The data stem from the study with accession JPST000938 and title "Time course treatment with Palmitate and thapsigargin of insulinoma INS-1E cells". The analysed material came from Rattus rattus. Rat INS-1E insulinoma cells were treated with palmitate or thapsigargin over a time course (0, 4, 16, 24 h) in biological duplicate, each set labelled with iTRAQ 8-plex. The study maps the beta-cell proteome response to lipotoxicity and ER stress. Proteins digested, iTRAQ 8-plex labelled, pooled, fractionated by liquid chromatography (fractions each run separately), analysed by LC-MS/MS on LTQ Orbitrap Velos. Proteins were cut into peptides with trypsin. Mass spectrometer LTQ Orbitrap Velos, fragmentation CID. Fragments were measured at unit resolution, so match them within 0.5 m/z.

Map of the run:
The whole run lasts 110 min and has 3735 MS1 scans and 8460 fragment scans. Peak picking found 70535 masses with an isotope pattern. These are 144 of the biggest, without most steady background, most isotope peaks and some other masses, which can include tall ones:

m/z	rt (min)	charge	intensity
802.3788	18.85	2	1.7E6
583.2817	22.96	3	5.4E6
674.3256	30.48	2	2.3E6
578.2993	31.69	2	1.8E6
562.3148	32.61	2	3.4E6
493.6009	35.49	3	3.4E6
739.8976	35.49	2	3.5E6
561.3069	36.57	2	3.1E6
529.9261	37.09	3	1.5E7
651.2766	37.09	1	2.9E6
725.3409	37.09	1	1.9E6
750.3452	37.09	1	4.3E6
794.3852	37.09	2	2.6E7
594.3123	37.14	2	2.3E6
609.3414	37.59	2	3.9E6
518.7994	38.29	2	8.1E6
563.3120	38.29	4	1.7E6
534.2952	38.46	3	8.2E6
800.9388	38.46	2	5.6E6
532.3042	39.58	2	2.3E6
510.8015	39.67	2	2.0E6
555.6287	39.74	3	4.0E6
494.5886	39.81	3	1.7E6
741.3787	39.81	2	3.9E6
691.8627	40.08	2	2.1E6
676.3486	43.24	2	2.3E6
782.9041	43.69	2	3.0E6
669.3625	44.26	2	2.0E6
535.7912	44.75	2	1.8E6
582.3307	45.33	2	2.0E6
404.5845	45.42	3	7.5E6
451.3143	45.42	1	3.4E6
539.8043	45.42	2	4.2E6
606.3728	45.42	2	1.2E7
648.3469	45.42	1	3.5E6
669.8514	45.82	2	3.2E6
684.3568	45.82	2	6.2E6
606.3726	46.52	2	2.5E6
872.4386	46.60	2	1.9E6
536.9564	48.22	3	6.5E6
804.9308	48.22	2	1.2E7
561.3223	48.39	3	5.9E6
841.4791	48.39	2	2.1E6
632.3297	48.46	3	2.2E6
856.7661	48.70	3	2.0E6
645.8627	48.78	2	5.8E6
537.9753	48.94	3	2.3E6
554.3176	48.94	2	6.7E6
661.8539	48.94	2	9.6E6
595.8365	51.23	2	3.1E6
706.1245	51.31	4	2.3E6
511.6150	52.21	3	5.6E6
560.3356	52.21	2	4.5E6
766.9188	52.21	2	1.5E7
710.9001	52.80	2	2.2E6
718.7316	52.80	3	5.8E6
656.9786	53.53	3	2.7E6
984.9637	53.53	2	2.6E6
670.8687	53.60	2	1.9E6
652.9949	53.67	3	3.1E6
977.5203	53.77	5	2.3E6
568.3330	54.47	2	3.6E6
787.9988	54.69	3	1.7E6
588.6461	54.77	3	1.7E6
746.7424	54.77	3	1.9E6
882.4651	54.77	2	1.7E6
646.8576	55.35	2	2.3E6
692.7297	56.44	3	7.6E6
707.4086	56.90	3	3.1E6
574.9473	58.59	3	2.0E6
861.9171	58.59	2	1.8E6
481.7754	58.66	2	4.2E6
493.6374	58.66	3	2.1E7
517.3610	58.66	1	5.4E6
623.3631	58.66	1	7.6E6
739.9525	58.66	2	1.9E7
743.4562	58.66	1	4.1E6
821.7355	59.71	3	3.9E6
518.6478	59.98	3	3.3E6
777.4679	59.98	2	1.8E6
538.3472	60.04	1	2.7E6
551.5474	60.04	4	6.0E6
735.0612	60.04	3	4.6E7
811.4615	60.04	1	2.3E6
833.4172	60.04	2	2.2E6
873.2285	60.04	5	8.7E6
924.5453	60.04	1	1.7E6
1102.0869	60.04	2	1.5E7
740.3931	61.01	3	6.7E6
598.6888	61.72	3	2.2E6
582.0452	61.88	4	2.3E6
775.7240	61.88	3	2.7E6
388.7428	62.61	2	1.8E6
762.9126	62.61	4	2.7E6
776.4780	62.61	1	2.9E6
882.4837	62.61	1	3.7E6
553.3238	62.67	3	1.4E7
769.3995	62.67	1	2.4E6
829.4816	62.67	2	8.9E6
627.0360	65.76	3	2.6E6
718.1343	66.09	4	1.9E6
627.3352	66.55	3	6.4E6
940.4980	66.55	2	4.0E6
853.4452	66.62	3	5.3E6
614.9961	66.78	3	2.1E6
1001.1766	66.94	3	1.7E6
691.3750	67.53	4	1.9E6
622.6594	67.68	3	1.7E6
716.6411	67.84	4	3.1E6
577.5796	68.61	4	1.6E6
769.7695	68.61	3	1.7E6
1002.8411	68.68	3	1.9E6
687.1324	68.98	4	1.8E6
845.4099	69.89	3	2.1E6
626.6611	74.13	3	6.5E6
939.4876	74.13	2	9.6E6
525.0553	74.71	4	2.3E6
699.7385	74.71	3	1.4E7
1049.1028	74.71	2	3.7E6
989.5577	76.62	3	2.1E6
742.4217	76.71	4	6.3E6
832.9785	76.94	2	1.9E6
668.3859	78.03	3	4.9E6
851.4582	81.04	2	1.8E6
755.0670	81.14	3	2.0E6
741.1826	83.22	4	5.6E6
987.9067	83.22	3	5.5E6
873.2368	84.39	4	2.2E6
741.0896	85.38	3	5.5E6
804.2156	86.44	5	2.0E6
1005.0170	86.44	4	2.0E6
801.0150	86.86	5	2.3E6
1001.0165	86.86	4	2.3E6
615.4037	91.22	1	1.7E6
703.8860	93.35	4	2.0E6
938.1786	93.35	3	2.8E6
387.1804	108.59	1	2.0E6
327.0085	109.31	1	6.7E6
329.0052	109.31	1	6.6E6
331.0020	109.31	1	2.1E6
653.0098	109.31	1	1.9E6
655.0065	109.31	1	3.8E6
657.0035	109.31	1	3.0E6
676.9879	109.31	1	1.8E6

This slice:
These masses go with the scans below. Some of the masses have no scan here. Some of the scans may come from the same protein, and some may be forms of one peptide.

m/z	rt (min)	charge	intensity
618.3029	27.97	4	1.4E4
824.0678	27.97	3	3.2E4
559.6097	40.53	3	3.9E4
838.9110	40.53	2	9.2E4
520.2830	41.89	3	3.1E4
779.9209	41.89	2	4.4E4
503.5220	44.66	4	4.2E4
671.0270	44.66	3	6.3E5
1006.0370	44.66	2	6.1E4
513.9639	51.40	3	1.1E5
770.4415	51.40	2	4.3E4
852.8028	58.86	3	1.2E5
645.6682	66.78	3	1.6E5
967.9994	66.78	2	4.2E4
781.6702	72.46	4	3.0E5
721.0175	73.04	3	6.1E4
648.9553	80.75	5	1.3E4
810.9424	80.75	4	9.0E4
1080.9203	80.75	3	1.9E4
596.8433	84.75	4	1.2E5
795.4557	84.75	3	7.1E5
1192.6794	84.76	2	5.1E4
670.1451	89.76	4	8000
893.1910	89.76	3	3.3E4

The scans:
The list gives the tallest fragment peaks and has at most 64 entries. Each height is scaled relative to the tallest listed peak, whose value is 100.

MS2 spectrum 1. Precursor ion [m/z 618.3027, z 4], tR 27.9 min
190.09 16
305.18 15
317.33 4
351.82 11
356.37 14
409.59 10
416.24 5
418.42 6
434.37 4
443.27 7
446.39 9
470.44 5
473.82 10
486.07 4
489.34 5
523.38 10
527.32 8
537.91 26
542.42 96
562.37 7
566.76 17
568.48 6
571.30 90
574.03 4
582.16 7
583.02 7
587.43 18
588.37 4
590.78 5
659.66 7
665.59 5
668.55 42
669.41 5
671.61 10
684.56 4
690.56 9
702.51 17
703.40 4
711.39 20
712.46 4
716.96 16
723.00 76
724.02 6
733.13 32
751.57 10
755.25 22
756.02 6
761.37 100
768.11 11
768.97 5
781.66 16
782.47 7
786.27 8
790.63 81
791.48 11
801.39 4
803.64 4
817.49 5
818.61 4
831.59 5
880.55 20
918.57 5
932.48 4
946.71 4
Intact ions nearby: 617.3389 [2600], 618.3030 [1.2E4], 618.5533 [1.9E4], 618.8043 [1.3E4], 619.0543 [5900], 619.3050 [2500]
Leading candidate: [+42.0106]-M[+15.9949]DPGK[+304.2054]DEENRPQPSGPPTR
Posterior probability: 99%
From: ERCC excision repair 1, endonuclease non-catalytic subunit (Ercc1, A0ABK0LQQ1, Rattus norvegicus)
Peak labels: 470.44 is y4 | 527.32 is y5 | 711.39 is y7 | 668.55 is y12 2+ | 733.13 is y13 2+ | 790.63 is y14 2+ | 671.61 is y15 3+ | 723.00 is y17 3+ | 761.37 is y18 3+ | 190.09 is b1 | 305.18 is b2 | 446.39 is b5 2+ | 768.11 is b10 2+ | 880.55 is b12 2+ | 587.43 is b12 3+ | 537.91 is y10-H2O 2+ | 356.37 is y7 2+ or y3-NH3 | 712.46 is y7 isotope

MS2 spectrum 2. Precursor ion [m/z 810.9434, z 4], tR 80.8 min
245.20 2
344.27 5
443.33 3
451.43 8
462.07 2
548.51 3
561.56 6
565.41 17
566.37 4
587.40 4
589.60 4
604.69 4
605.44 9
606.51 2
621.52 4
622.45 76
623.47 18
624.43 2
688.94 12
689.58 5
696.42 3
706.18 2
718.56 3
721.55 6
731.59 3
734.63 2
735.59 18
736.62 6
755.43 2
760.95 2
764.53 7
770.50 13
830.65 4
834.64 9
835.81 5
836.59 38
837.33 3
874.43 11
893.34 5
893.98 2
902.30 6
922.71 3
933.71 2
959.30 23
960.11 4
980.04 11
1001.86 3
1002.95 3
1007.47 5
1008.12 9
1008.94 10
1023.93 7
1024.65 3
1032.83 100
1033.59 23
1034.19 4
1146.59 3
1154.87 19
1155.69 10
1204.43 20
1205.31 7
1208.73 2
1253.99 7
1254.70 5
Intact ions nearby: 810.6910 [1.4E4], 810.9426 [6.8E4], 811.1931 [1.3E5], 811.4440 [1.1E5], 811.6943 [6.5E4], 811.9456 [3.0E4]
Leading candidate: [+304.2054]-DEFLIQASPRDPENFPFVVLGNK[+304.2054]
Posterior probability: 99%
From: Ras-related protein Rab-7a (Rab7a, P09527, Rattus norvegicus)
Peak labels: 451.43 is y1 | 565.41 is y2 | 622.45 is y3 | 735.59 is y4 | 834.64 is y5 | 933.71 is y6 | 589.60 is y8 2+ | 696.42 is b3 | 922.71 is b5 | 1208.73 is b8 | 902.30 is b13 2+ | 959.30 is b14 2+ | 1032.83 is b15 2+ | 1154.87 is b17 2+ | 1204.43 is b18 2+ | 548.51 is y2-NH3 | 605.44 is y3-NH3 | 718.56 is y4-NH3 | 1008.12 is y15-H2O 2+ | 566.37 is y2 isotope | 606.51 is y3-NH3 isotope | 623.47 is y3 isotope | 736.62 is y4 isotope | 835.81 is y5 isotope

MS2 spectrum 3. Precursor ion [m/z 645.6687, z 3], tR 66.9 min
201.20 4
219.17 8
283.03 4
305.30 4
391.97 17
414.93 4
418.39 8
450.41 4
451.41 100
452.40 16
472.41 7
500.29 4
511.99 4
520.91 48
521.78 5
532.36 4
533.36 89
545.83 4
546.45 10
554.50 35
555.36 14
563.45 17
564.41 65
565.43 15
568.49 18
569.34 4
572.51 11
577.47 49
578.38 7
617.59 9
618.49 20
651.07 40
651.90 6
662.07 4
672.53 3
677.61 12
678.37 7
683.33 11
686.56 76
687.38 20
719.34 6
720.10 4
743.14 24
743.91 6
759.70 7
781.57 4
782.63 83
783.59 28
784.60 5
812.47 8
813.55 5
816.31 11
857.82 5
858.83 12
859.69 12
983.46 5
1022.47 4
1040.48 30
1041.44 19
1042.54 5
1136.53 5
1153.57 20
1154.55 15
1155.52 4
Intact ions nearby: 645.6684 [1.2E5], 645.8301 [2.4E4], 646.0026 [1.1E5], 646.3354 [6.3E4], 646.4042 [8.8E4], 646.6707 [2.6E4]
Leading candidate: [+42.0106]-M[+15.9949]DHLQEGNGIFALK[+304.2054]
Posterior probability: 99%
From: Serpin B6 (Serpinb6a, A0ABK0LM84, Rattus norvegicus)
Peak labels: 451.41 is y1 | 564.41 is y2 | 782.63 is y4 | 391.97 is y4 2+ | 533.36 is y7 2+ | 816.31 is y12 2+ | 305.30 is b2 | 683.33 is b5 | 812.47 is b6 | 983.46 is b8 | 1040.48 is b9 | 520.91 is b9 2+ | 1153.57 is b10 | 577.47 is b10 2+ | 651.07 is b11 2+ | 686.56 is b12 2+ | 743.14 is b13 2+ | 546.45 is y2-H2O | 617.59 is y3-H2O | 1022.47 is b9-H2O | 1136.53 is b10-NH3 | 568.49 is b10-H2O 2+ | 677.61 is b12-H2O 2+ | 452.40 is y1 isotope | 565.43 is y2 isotope | 783.59 is y4 isotope | 813.55 is b6 isotope | 1041.44 is b9 isotope | 1154.55 is b10 isotope

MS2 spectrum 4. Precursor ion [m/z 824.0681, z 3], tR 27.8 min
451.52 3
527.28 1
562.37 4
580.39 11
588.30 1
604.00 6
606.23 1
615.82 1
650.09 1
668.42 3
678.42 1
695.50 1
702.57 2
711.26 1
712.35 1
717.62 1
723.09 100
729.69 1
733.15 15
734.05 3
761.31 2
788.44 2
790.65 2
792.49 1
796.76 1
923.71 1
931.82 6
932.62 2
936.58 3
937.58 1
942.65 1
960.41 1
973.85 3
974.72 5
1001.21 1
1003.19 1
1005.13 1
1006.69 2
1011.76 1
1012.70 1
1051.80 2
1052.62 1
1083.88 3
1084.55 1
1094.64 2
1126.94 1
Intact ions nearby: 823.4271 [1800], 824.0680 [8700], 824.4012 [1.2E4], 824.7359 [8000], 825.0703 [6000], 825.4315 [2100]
The same neutral mass as scan 1, at another charge and at about the same time. Recurring here: scan 1's y12 2+, y13 2+ and y17 3+.
Leading candidate: [+42.0106]-M[+15.9949]DPGK[+304.2054]DEENRPQPSGPPTR
Posterior probability: 90%
From: ERCC excision repair 1, endonuclease non-catalytic subunit (Ercc1, A0ABK0LQQ1, Rattus norvegicus)
Peak labels: 936.58 is y9 | 604.00 is y11 2+ | 668.42 is y12 2+ | 733.15 is y13 2+ | 1083.88 is y17 2+ | 723.09 is y17 3+ | 937.58 is y9 isotope

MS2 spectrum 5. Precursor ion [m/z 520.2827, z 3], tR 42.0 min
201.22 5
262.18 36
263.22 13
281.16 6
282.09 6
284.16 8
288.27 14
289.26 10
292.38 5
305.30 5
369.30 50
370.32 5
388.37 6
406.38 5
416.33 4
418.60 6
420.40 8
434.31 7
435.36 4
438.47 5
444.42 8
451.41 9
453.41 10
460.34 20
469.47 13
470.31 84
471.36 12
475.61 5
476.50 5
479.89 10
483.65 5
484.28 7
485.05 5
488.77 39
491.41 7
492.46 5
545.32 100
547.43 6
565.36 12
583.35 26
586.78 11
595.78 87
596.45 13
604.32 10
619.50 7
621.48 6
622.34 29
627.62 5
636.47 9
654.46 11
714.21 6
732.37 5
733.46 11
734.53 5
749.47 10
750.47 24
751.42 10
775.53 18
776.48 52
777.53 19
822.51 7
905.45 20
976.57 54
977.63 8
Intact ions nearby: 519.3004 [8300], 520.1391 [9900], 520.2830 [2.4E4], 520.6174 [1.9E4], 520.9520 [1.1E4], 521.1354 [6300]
Leading candidate: [+304.2054]-TDTPGEAITPPR
Posterior probability: 99%
From: LRP chaperone MESD (Mesd, Q5U2R7, Rattus norvegicus)
Peak labels: 369.30 is y3 | 470.31 is y4 | 583.35 is y5 | 292.38 is y5 2+ | 654.46 is y6 | 469.47 is y9 2+ | 406.38 is b1 | 622.34 is b3 | 776.48 is b5 | 905.45 is b6 | 453.41 is b6 2+ | 976.57 is b7 | 488.77 is b7 2+ | 545.32 is b8 2+ | 595.78 is b9 2+ | 565.36 is y5-H2O | 636.47 is y6-H2O | 822.51 is y8-H2O | 460.34 is y9-H2O 2+ | 604.32 is b3-H2O | 444.42 is b6-H2O 2+ | 479.89 is b7-H2O 2+ | 370.32 is y3 isotope | 471.36 is y4 isotope | 777.53 is b5 isotope | 977.63 is b7 isotope

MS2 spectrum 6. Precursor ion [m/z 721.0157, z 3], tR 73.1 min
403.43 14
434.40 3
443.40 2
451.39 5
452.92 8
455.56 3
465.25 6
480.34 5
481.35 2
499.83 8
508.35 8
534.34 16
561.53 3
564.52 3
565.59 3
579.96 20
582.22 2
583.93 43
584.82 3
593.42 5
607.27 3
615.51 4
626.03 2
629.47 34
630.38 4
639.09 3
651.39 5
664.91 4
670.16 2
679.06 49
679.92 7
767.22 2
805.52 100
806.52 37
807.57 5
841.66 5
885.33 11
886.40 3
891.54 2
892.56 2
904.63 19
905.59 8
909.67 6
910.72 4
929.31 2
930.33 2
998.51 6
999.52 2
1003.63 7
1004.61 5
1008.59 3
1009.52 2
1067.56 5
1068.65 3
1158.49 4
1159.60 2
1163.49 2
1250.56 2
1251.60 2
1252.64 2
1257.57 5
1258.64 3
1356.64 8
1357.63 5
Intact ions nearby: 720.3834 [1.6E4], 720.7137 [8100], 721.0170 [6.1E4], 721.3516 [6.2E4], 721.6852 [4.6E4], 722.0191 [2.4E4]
Leading candidate: [+304.2054]-C[+57.0215]GESM[+15.9949]LC[+57.0215]VVPDISAFR
Posterior probability: 99%
From: Recombination signal binding protein for immunoglobulin kappa J region (Rbpj, A0ABK0M2A9, Rattus norvegicus)
Peak labels: 480.34 is y4 | 593.42 is y5 | 805.52 is y7 | 403.43 is y7 2+ | 904.63 is y8 | 452.92 is y8 2+ | 1003.63 is y9 | 639.09 is y11 2+ | 465.25 is b1 | 651.39 is b3 | 885.33 is b5 | 998.51 is b6 | 499.83 is b6 2+ | 1158.49 is b7 | 579.96 is b7 2+ | 1257.57 is b8 | 629.47 is b8 2+ | 1356.64 is b9 | 679.06 is b9 2+ | 481.35 is y4 isotope | 806.52 is y7 isotope | 886.40 is b5 isotope | 905.59 is y8 isotope | 999.52 is b6 isotope | 1004.61 is y9 isotope | 1159.60 is b7 isotope | 1258.64 is b8 isotope | 1357.63 is b9 isotope

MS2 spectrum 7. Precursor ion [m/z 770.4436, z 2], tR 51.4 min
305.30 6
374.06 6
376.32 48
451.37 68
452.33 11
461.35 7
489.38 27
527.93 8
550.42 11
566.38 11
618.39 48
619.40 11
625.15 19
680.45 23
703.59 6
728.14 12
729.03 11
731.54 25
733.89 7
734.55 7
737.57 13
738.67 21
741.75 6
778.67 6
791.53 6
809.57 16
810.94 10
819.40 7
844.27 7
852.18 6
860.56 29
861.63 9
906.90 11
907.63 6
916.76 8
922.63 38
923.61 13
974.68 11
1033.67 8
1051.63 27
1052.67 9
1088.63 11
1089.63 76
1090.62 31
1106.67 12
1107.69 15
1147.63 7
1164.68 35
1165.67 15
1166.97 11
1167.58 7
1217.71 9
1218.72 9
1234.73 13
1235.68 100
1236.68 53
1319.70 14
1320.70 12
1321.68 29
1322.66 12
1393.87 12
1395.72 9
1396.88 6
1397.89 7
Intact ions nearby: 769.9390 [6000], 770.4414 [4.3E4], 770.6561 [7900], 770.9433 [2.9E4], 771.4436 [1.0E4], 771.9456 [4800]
Leading candidate: [+304.2054]-ALELENDK[+304.2054]
Posterior probability: 99%
From: Lamin B2 (Lmnb2, D3ZLC1, Rattus norvegicus)
Peak labels: 451.37 is y1 | 566.38 is y2 | 680.45 is y3 | 809.57 is y4 | 922.63 is y5 | 1051.63 is y6 | 1164.68 is y7 | 376.32 is b1 | 489.38 is b2 | 618.39 is b3 | 731.54 is b4 | 860.56 is b5 | 974.68 is b6 | 1089.63 is b7 | 791.53 is y4-H2O | 1033.67 is y6-H2O | 1147.63 is y7-NH3 | 461.35 is a2 | 703.59 is a4 | 452.33 is y1 isotope | 619.40 is b3 isotope | 861.63 is b5 isotope | 923.61 is y5 isotope | 1052.67 is y6 isotope | 1090.62 is b7 isotope | 1165.67 is y7 isotope

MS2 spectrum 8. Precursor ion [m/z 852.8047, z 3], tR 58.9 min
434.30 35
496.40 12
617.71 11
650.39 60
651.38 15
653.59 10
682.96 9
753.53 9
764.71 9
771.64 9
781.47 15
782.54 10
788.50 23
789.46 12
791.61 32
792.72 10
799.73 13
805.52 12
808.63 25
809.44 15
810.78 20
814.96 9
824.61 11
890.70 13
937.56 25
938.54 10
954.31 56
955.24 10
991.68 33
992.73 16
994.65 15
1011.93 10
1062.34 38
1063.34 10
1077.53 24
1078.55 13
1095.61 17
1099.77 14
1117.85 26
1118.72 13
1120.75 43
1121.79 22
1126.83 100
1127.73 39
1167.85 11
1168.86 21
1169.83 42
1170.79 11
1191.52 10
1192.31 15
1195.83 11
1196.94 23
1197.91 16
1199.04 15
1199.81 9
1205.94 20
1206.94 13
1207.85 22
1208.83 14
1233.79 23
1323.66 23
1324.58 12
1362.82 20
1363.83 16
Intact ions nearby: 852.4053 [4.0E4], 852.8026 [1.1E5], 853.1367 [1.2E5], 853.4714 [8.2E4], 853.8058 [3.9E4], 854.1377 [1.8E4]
Leading candidate: [+304.2054]-ETDGTEGTVEIETVK[+304.2054]LAR
Posterior probability: 99%
From: Protein phosphatase 1E (Ppm1e, Q80Z30, Rattus norvegicus)
Peak labels: 791.61 is y4 | 890.70 is y5 | 991.68 is y6 | 496.40 is y6 2+ | 1120.75 is y7 | 1233.79 is y8 | 1362.82 is y9 | 810.78 is y12 2+ | 954.31 is y15 2+ | 1011.93 is y16 2+ | 1062.34 is y17 2+ | 434.30 is b1 | 650.39 is b3 | 937.56 is b6 | 994.65 is b7 | 1095.61 is b8 | 1323.66 is b10 | 1099.77 is b15 2+ | 1077.53 is b8-H2O | 617.71 is y14 3+ or y8 2+ | 651.38 is b3 isotope | 792.72 is y4 isotope | 938.54 is b6 isotope | 992.73 is y6 isotope | 1078.55 is b8-H2O isotope | 1121.79 is y7 isotope | 1324.58 is b10 isotope | 1363.83 is y9 isotope

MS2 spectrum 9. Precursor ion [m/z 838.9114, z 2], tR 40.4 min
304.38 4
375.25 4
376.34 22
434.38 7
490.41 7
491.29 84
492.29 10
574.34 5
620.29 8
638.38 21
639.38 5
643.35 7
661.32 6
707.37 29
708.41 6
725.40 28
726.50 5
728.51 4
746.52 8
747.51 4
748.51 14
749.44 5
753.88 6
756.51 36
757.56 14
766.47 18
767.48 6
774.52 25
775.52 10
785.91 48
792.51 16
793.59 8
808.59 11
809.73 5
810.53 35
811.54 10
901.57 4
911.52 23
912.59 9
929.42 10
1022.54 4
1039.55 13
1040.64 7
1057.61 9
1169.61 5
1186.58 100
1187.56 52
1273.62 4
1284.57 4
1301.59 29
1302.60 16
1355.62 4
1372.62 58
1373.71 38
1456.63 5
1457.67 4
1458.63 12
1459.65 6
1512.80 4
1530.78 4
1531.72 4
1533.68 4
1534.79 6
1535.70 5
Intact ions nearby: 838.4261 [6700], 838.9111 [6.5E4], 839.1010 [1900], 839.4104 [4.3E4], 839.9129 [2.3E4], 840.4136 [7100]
Leading candidate: [+304.2054]-ADFQYQESQTR
Posterior probability: 99%
From: Family with sequence similarity 76, member A (Fam76a, D3ZEU8, Rattus norvegicus)
Peak labels: 620.29 is y5 | 1039.55 is y8 | 1186.58 is y9 | 1301.59 is y10 | 376.34 is b1 | 638.38 is b3 | 766.47 is b4 | 929.42 is b5 | 1057.61 is b6 | 1273.62 is b8 | 1022.54 is y8-NH3 | 1284.57 is y10-NH3 | 901.57 is a5 | 491.29 is y4 or b2 | 748.51 is b4-H2O or y6 | 911.52 is y7 or b5-H2O | 639.38 is b3 isotope | 767.48 is b4 isotope | 1187.56 is y9 isotope | 1302.60 is y10 isotope

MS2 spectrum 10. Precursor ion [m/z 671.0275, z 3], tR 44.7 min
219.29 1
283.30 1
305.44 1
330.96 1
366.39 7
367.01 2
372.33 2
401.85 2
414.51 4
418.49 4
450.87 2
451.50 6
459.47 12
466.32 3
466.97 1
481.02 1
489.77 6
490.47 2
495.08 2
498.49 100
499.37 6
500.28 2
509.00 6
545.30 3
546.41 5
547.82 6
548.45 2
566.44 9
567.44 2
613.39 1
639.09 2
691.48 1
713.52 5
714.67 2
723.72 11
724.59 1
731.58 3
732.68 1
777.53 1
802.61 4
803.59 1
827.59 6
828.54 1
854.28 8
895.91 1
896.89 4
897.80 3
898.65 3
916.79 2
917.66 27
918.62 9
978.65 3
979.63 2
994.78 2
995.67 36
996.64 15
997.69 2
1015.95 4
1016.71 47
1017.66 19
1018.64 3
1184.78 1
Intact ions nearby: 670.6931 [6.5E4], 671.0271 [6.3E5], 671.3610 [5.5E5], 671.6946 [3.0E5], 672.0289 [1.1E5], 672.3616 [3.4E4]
Leading candidate: [+304.2054]-LQNAADVPANM[+15.9949]DK[+304.2054]
Posterior probability: 99%
From: Cytosolic purine 5'-nucleotidase (Nt5c2, D3ZMY7, Rattus norvegicus)
Peak labels: 451.50 is y1 | 566.44 is y2 | 827.59 is y4 | 414.51 is y4 2+ | 898.65 is y5 | 995.67 is y6 | 498.49 is y6 2+ | 418.49 is b1 | 546.41 is b2 | 731.58 is b4 | 802.61 is b5 | 917.66 is b6 | 459.47 is b6 2+ | 1016.71 is b7 | 509.00 is b7 2+ | 1184.78 is b9 | 723.72 is b11 2+ | 978.65 is y6-NH3 | 567.44 is y2 isotope | 732.68 is b4 isotope | 803.59 is b5 isotope | 828.54 is y4 isotope | 918.62 is b6 isotope | 979.63 is y6-NH3 isotope | 996.64 is y6 isotope | 1017.66 is b7 isotope

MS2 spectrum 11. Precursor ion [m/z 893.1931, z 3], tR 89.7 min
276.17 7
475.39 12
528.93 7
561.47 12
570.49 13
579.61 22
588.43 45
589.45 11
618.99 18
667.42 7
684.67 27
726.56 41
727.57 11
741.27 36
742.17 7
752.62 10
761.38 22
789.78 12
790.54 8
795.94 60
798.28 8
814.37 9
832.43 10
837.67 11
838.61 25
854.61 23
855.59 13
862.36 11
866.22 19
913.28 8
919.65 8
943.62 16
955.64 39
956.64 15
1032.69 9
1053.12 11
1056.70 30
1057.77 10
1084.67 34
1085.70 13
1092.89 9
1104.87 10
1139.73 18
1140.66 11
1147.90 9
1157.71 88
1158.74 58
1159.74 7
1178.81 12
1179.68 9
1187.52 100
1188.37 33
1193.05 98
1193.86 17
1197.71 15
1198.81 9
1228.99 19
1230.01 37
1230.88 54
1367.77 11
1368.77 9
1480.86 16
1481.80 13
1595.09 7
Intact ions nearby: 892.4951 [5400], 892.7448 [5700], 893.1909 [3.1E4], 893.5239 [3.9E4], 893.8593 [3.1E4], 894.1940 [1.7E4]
Leading candidate: [+304.2054]-GLLPEELTPLILETQK[+304.2054]QF
Posterior probability: 99%
From: Electron transfer flavoprotein subunit alpha, mitochondrial (Etfa, P13803, Rattus norvegicus)
Peak labels: 726.56 is y3 | 854.61 is y4 | 955.64 is y5 | 1084.67 is y6 | 1197.71 is y7 | 761.38 is y10 2+ | 475.39 is b2 | 588.43 is b3 | 943.62 is b6 | 1056.70 is b7 | 528.93 is b7 2+ | 1157.71 is b8 | 579.61 is b8 2+ | 1367.77 is b10 | 684.67 is b10 2+ | 1480.86 is b11 | 741.27 is b11 2+ | 862.36 is b13 2+ | 1193.05 is b16 2+ | 276.17 is y2-H2O | 570.49 is b3-H2O | 667.42 is b4-H2O | 1139.73 is b8-H2O | 618.99 is b9-H2O 2+ | 589.45 is b3 isotope | 727.57 is y3 isotope | 855.59 is y4 isotope | 956.64 is y5 isotope | 1057.77 is b7 isotope | 1085.70 is y6 isotope | 1140.66 is b8-H2O isotope | 1198.81 is y7 isotope | 1368.77 is b10 isotope | 1481.80 is b11 isotope

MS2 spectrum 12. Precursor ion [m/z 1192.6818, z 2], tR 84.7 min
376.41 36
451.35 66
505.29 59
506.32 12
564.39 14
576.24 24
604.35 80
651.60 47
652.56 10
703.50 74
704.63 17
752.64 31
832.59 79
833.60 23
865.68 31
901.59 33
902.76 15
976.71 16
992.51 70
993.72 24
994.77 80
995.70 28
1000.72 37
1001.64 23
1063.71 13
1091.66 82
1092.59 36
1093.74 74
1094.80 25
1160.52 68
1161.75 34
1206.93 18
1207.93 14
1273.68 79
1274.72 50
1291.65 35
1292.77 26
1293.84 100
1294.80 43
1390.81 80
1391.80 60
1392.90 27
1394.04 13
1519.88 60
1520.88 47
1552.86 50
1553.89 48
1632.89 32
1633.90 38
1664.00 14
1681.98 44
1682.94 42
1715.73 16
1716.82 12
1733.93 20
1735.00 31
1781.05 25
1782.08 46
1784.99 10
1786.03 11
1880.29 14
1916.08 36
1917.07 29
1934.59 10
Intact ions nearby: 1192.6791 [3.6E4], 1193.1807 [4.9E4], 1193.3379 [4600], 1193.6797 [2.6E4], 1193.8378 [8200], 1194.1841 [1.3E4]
Leading candidate: [+304.2054]-AEVVEC[+57.0215]VSLVELTSLK[+304.2054]
Posterior probability: 99%
From: Adenine phosphoribosyltransferase (Aprt, P36972, Rattus norvegicus)
Peak labels: 451.35 is y1 | 564.39 is y2 | 651.60 is y3 | 752.64 is y4 | 865.68 is y5 | 994.77 is y6 | 1093.74 is y7 | 1206.93 is y8 | 1293.84 is y9 | 1392.90 is y10 | 1552.86 is y11 | 1681.98 is y12 | 1781.05 is y13 | 1880.29 is y14 | 376.41 is b1 | 505.29 is b2 | 604.35 is b3 | 703.50 is b4 | 832.59 is b5 | 992.51 is b6 | 1091.66 is b7 | 1291.65 is b9 | 1390.81 is b10 | 1519.88 is b11 | 1632.89 is b12 | 1733.93 is b13 | 976.71 is y6-H2O | 1664.00 is y12-H2O | 1273.68 is b9-H2O | 1916.08 is b15-H2O | 1063.71 is a7 | 506.32 is b2 isotope | 652.56 is y3 isotope | 704.63 is b4 isotope | 833.60 is b5 isotope | 995.70 is y6 isotope | 1092.59 is b7 isotope | 1094.80 is y7 isotope | 1207.93 is y8 isotope | 1274.72 is b9-H2O isotope | 1292.77 is b9 isotope | 1294.80 is y9 isotope | 1391.80 is b10 isotope | 1394.04 is y10 isotope | 1520.88 is b11 isotope | 1553.89 is y11 isotope | 1633.90 is b12 isotope | 1682.94 is y12 isotope | 1917.07 is b15-H2O isotope

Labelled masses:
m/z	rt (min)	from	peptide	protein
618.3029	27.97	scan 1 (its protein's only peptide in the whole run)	[+42.0106]-M[+15.9949]DPGK[+304.2054]DEENRPQPSGPPTR	Ercc1 (rests on one peptide)
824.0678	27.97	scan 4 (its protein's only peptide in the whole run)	[+42.0106]-M[+15.9949]DPGK[+304.2054]DEENRPQPSGPPTR	Ercc1 (rests on one peptide)
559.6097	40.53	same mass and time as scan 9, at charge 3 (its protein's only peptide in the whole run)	[+304.2054]-ADFQYQESQTR	Fam76a (rests on one peptide)
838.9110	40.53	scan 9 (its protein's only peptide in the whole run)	[+304.2054]-ADFQYQESQTR	Fam76a (rests on one peptide)
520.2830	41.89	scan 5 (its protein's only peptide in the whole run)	[+304.2054]-TDTPGEAITPPR	Mesd (rests on one peptide)
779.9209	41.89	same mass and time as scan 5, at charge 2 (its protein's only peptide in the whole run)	[+304.2054]-TDTPGEAITPPR	Mesd (rests on one peptide)
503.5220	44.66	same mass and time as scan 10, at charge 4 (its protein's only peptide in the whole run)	[+304.2054]-LQNAADVPANM[+15.9949]DK[+304.2054]	Nt5c2 (rests on one peptide)
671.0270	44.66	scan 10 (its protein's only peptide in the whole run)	[+304.2054]-LQNAADVPANM[+15.9949]DK[+304.2054]	Nt5c2 (rests on one peptide)
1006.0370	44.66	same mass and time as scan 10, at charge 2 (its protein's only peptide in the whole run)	[+304.2054]-LQNAADVPANM[+15.9949]DK[+304.2054]	Nt5c2 (rests on one peptide)
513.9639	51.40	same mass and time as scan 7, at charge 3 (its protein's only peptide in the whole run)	[+304.2054]-ALELENDK[+304.2054]	Lmnb2 (rests on one peptide)
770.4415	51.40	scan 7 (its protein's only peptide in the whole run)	[+304.2054]-ALELENDK[+304.2054]	Lmnb2 (rests on one peptide)
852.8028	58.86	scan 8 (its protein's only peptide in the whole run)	[+304.2054]-ETDGTEGTVEIETVK[+304.2054]LAR	Ppm1e (rests on one peptide)
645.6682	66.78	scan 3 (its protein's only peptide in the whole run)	[+42.0106]-M[+15.9949]DHLQEGNGIFALK[+304.2054]	Serpinb6a (rests on one peptide)
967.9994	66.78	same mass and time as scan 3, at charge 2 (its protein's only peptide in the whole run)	[+42.0106]-M[+15.9949]DHLQEGNGIFALK[+304.2054]	Serpinb6a (rests on one peptide)
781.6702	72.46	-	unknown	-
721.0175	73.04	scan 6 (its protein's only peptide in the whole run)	[+304.2054]-C[+57.0215]GESM[+15.9949]LC[+57.0215]VVPDISAFR	Rbpj (rests on one peptide)
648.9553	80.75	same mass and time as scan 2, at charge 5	[+304.2054]-DEFLIQASPRDPENFPFVVLGNK[+304.2054]	Rab7a
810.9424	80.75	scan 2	[+304.2054]-DEFLIQASPRDPENFPFVVLGNK[+304.2054]	Rab7a
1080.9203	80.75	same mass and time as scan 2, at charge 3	[+304.2054]-DEFLIQASPRDPENFPFVVLGNK[+304.2054]	Rab7a
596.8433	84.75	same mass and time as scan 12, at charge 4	[+304.2054]-AEVVEC[+57.0215]VSLVELTSLK[+304.2054]	Aprt
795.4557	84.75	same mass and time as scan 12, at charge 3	[+304.2054]-AEVVEC[+57.0215]VSLVELTSLK[+304.2054]	Aprt
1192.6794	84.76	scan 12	[+304.2054]-AEVVEC[+57.0215]VSLVELTSLK[+304.2054]	Aprt
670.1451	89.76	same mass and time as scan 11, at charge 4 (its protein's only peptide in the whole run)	[+304.2054]-GLLPEELTPLILETQK[+304.2054]QF	Etfa (rests on one peptide)
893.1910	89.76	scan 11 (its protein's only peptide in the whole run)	[+304.2054]-GLLPEELTPLILETQK[+304.2054]QF	Etfa (rests on one peptide)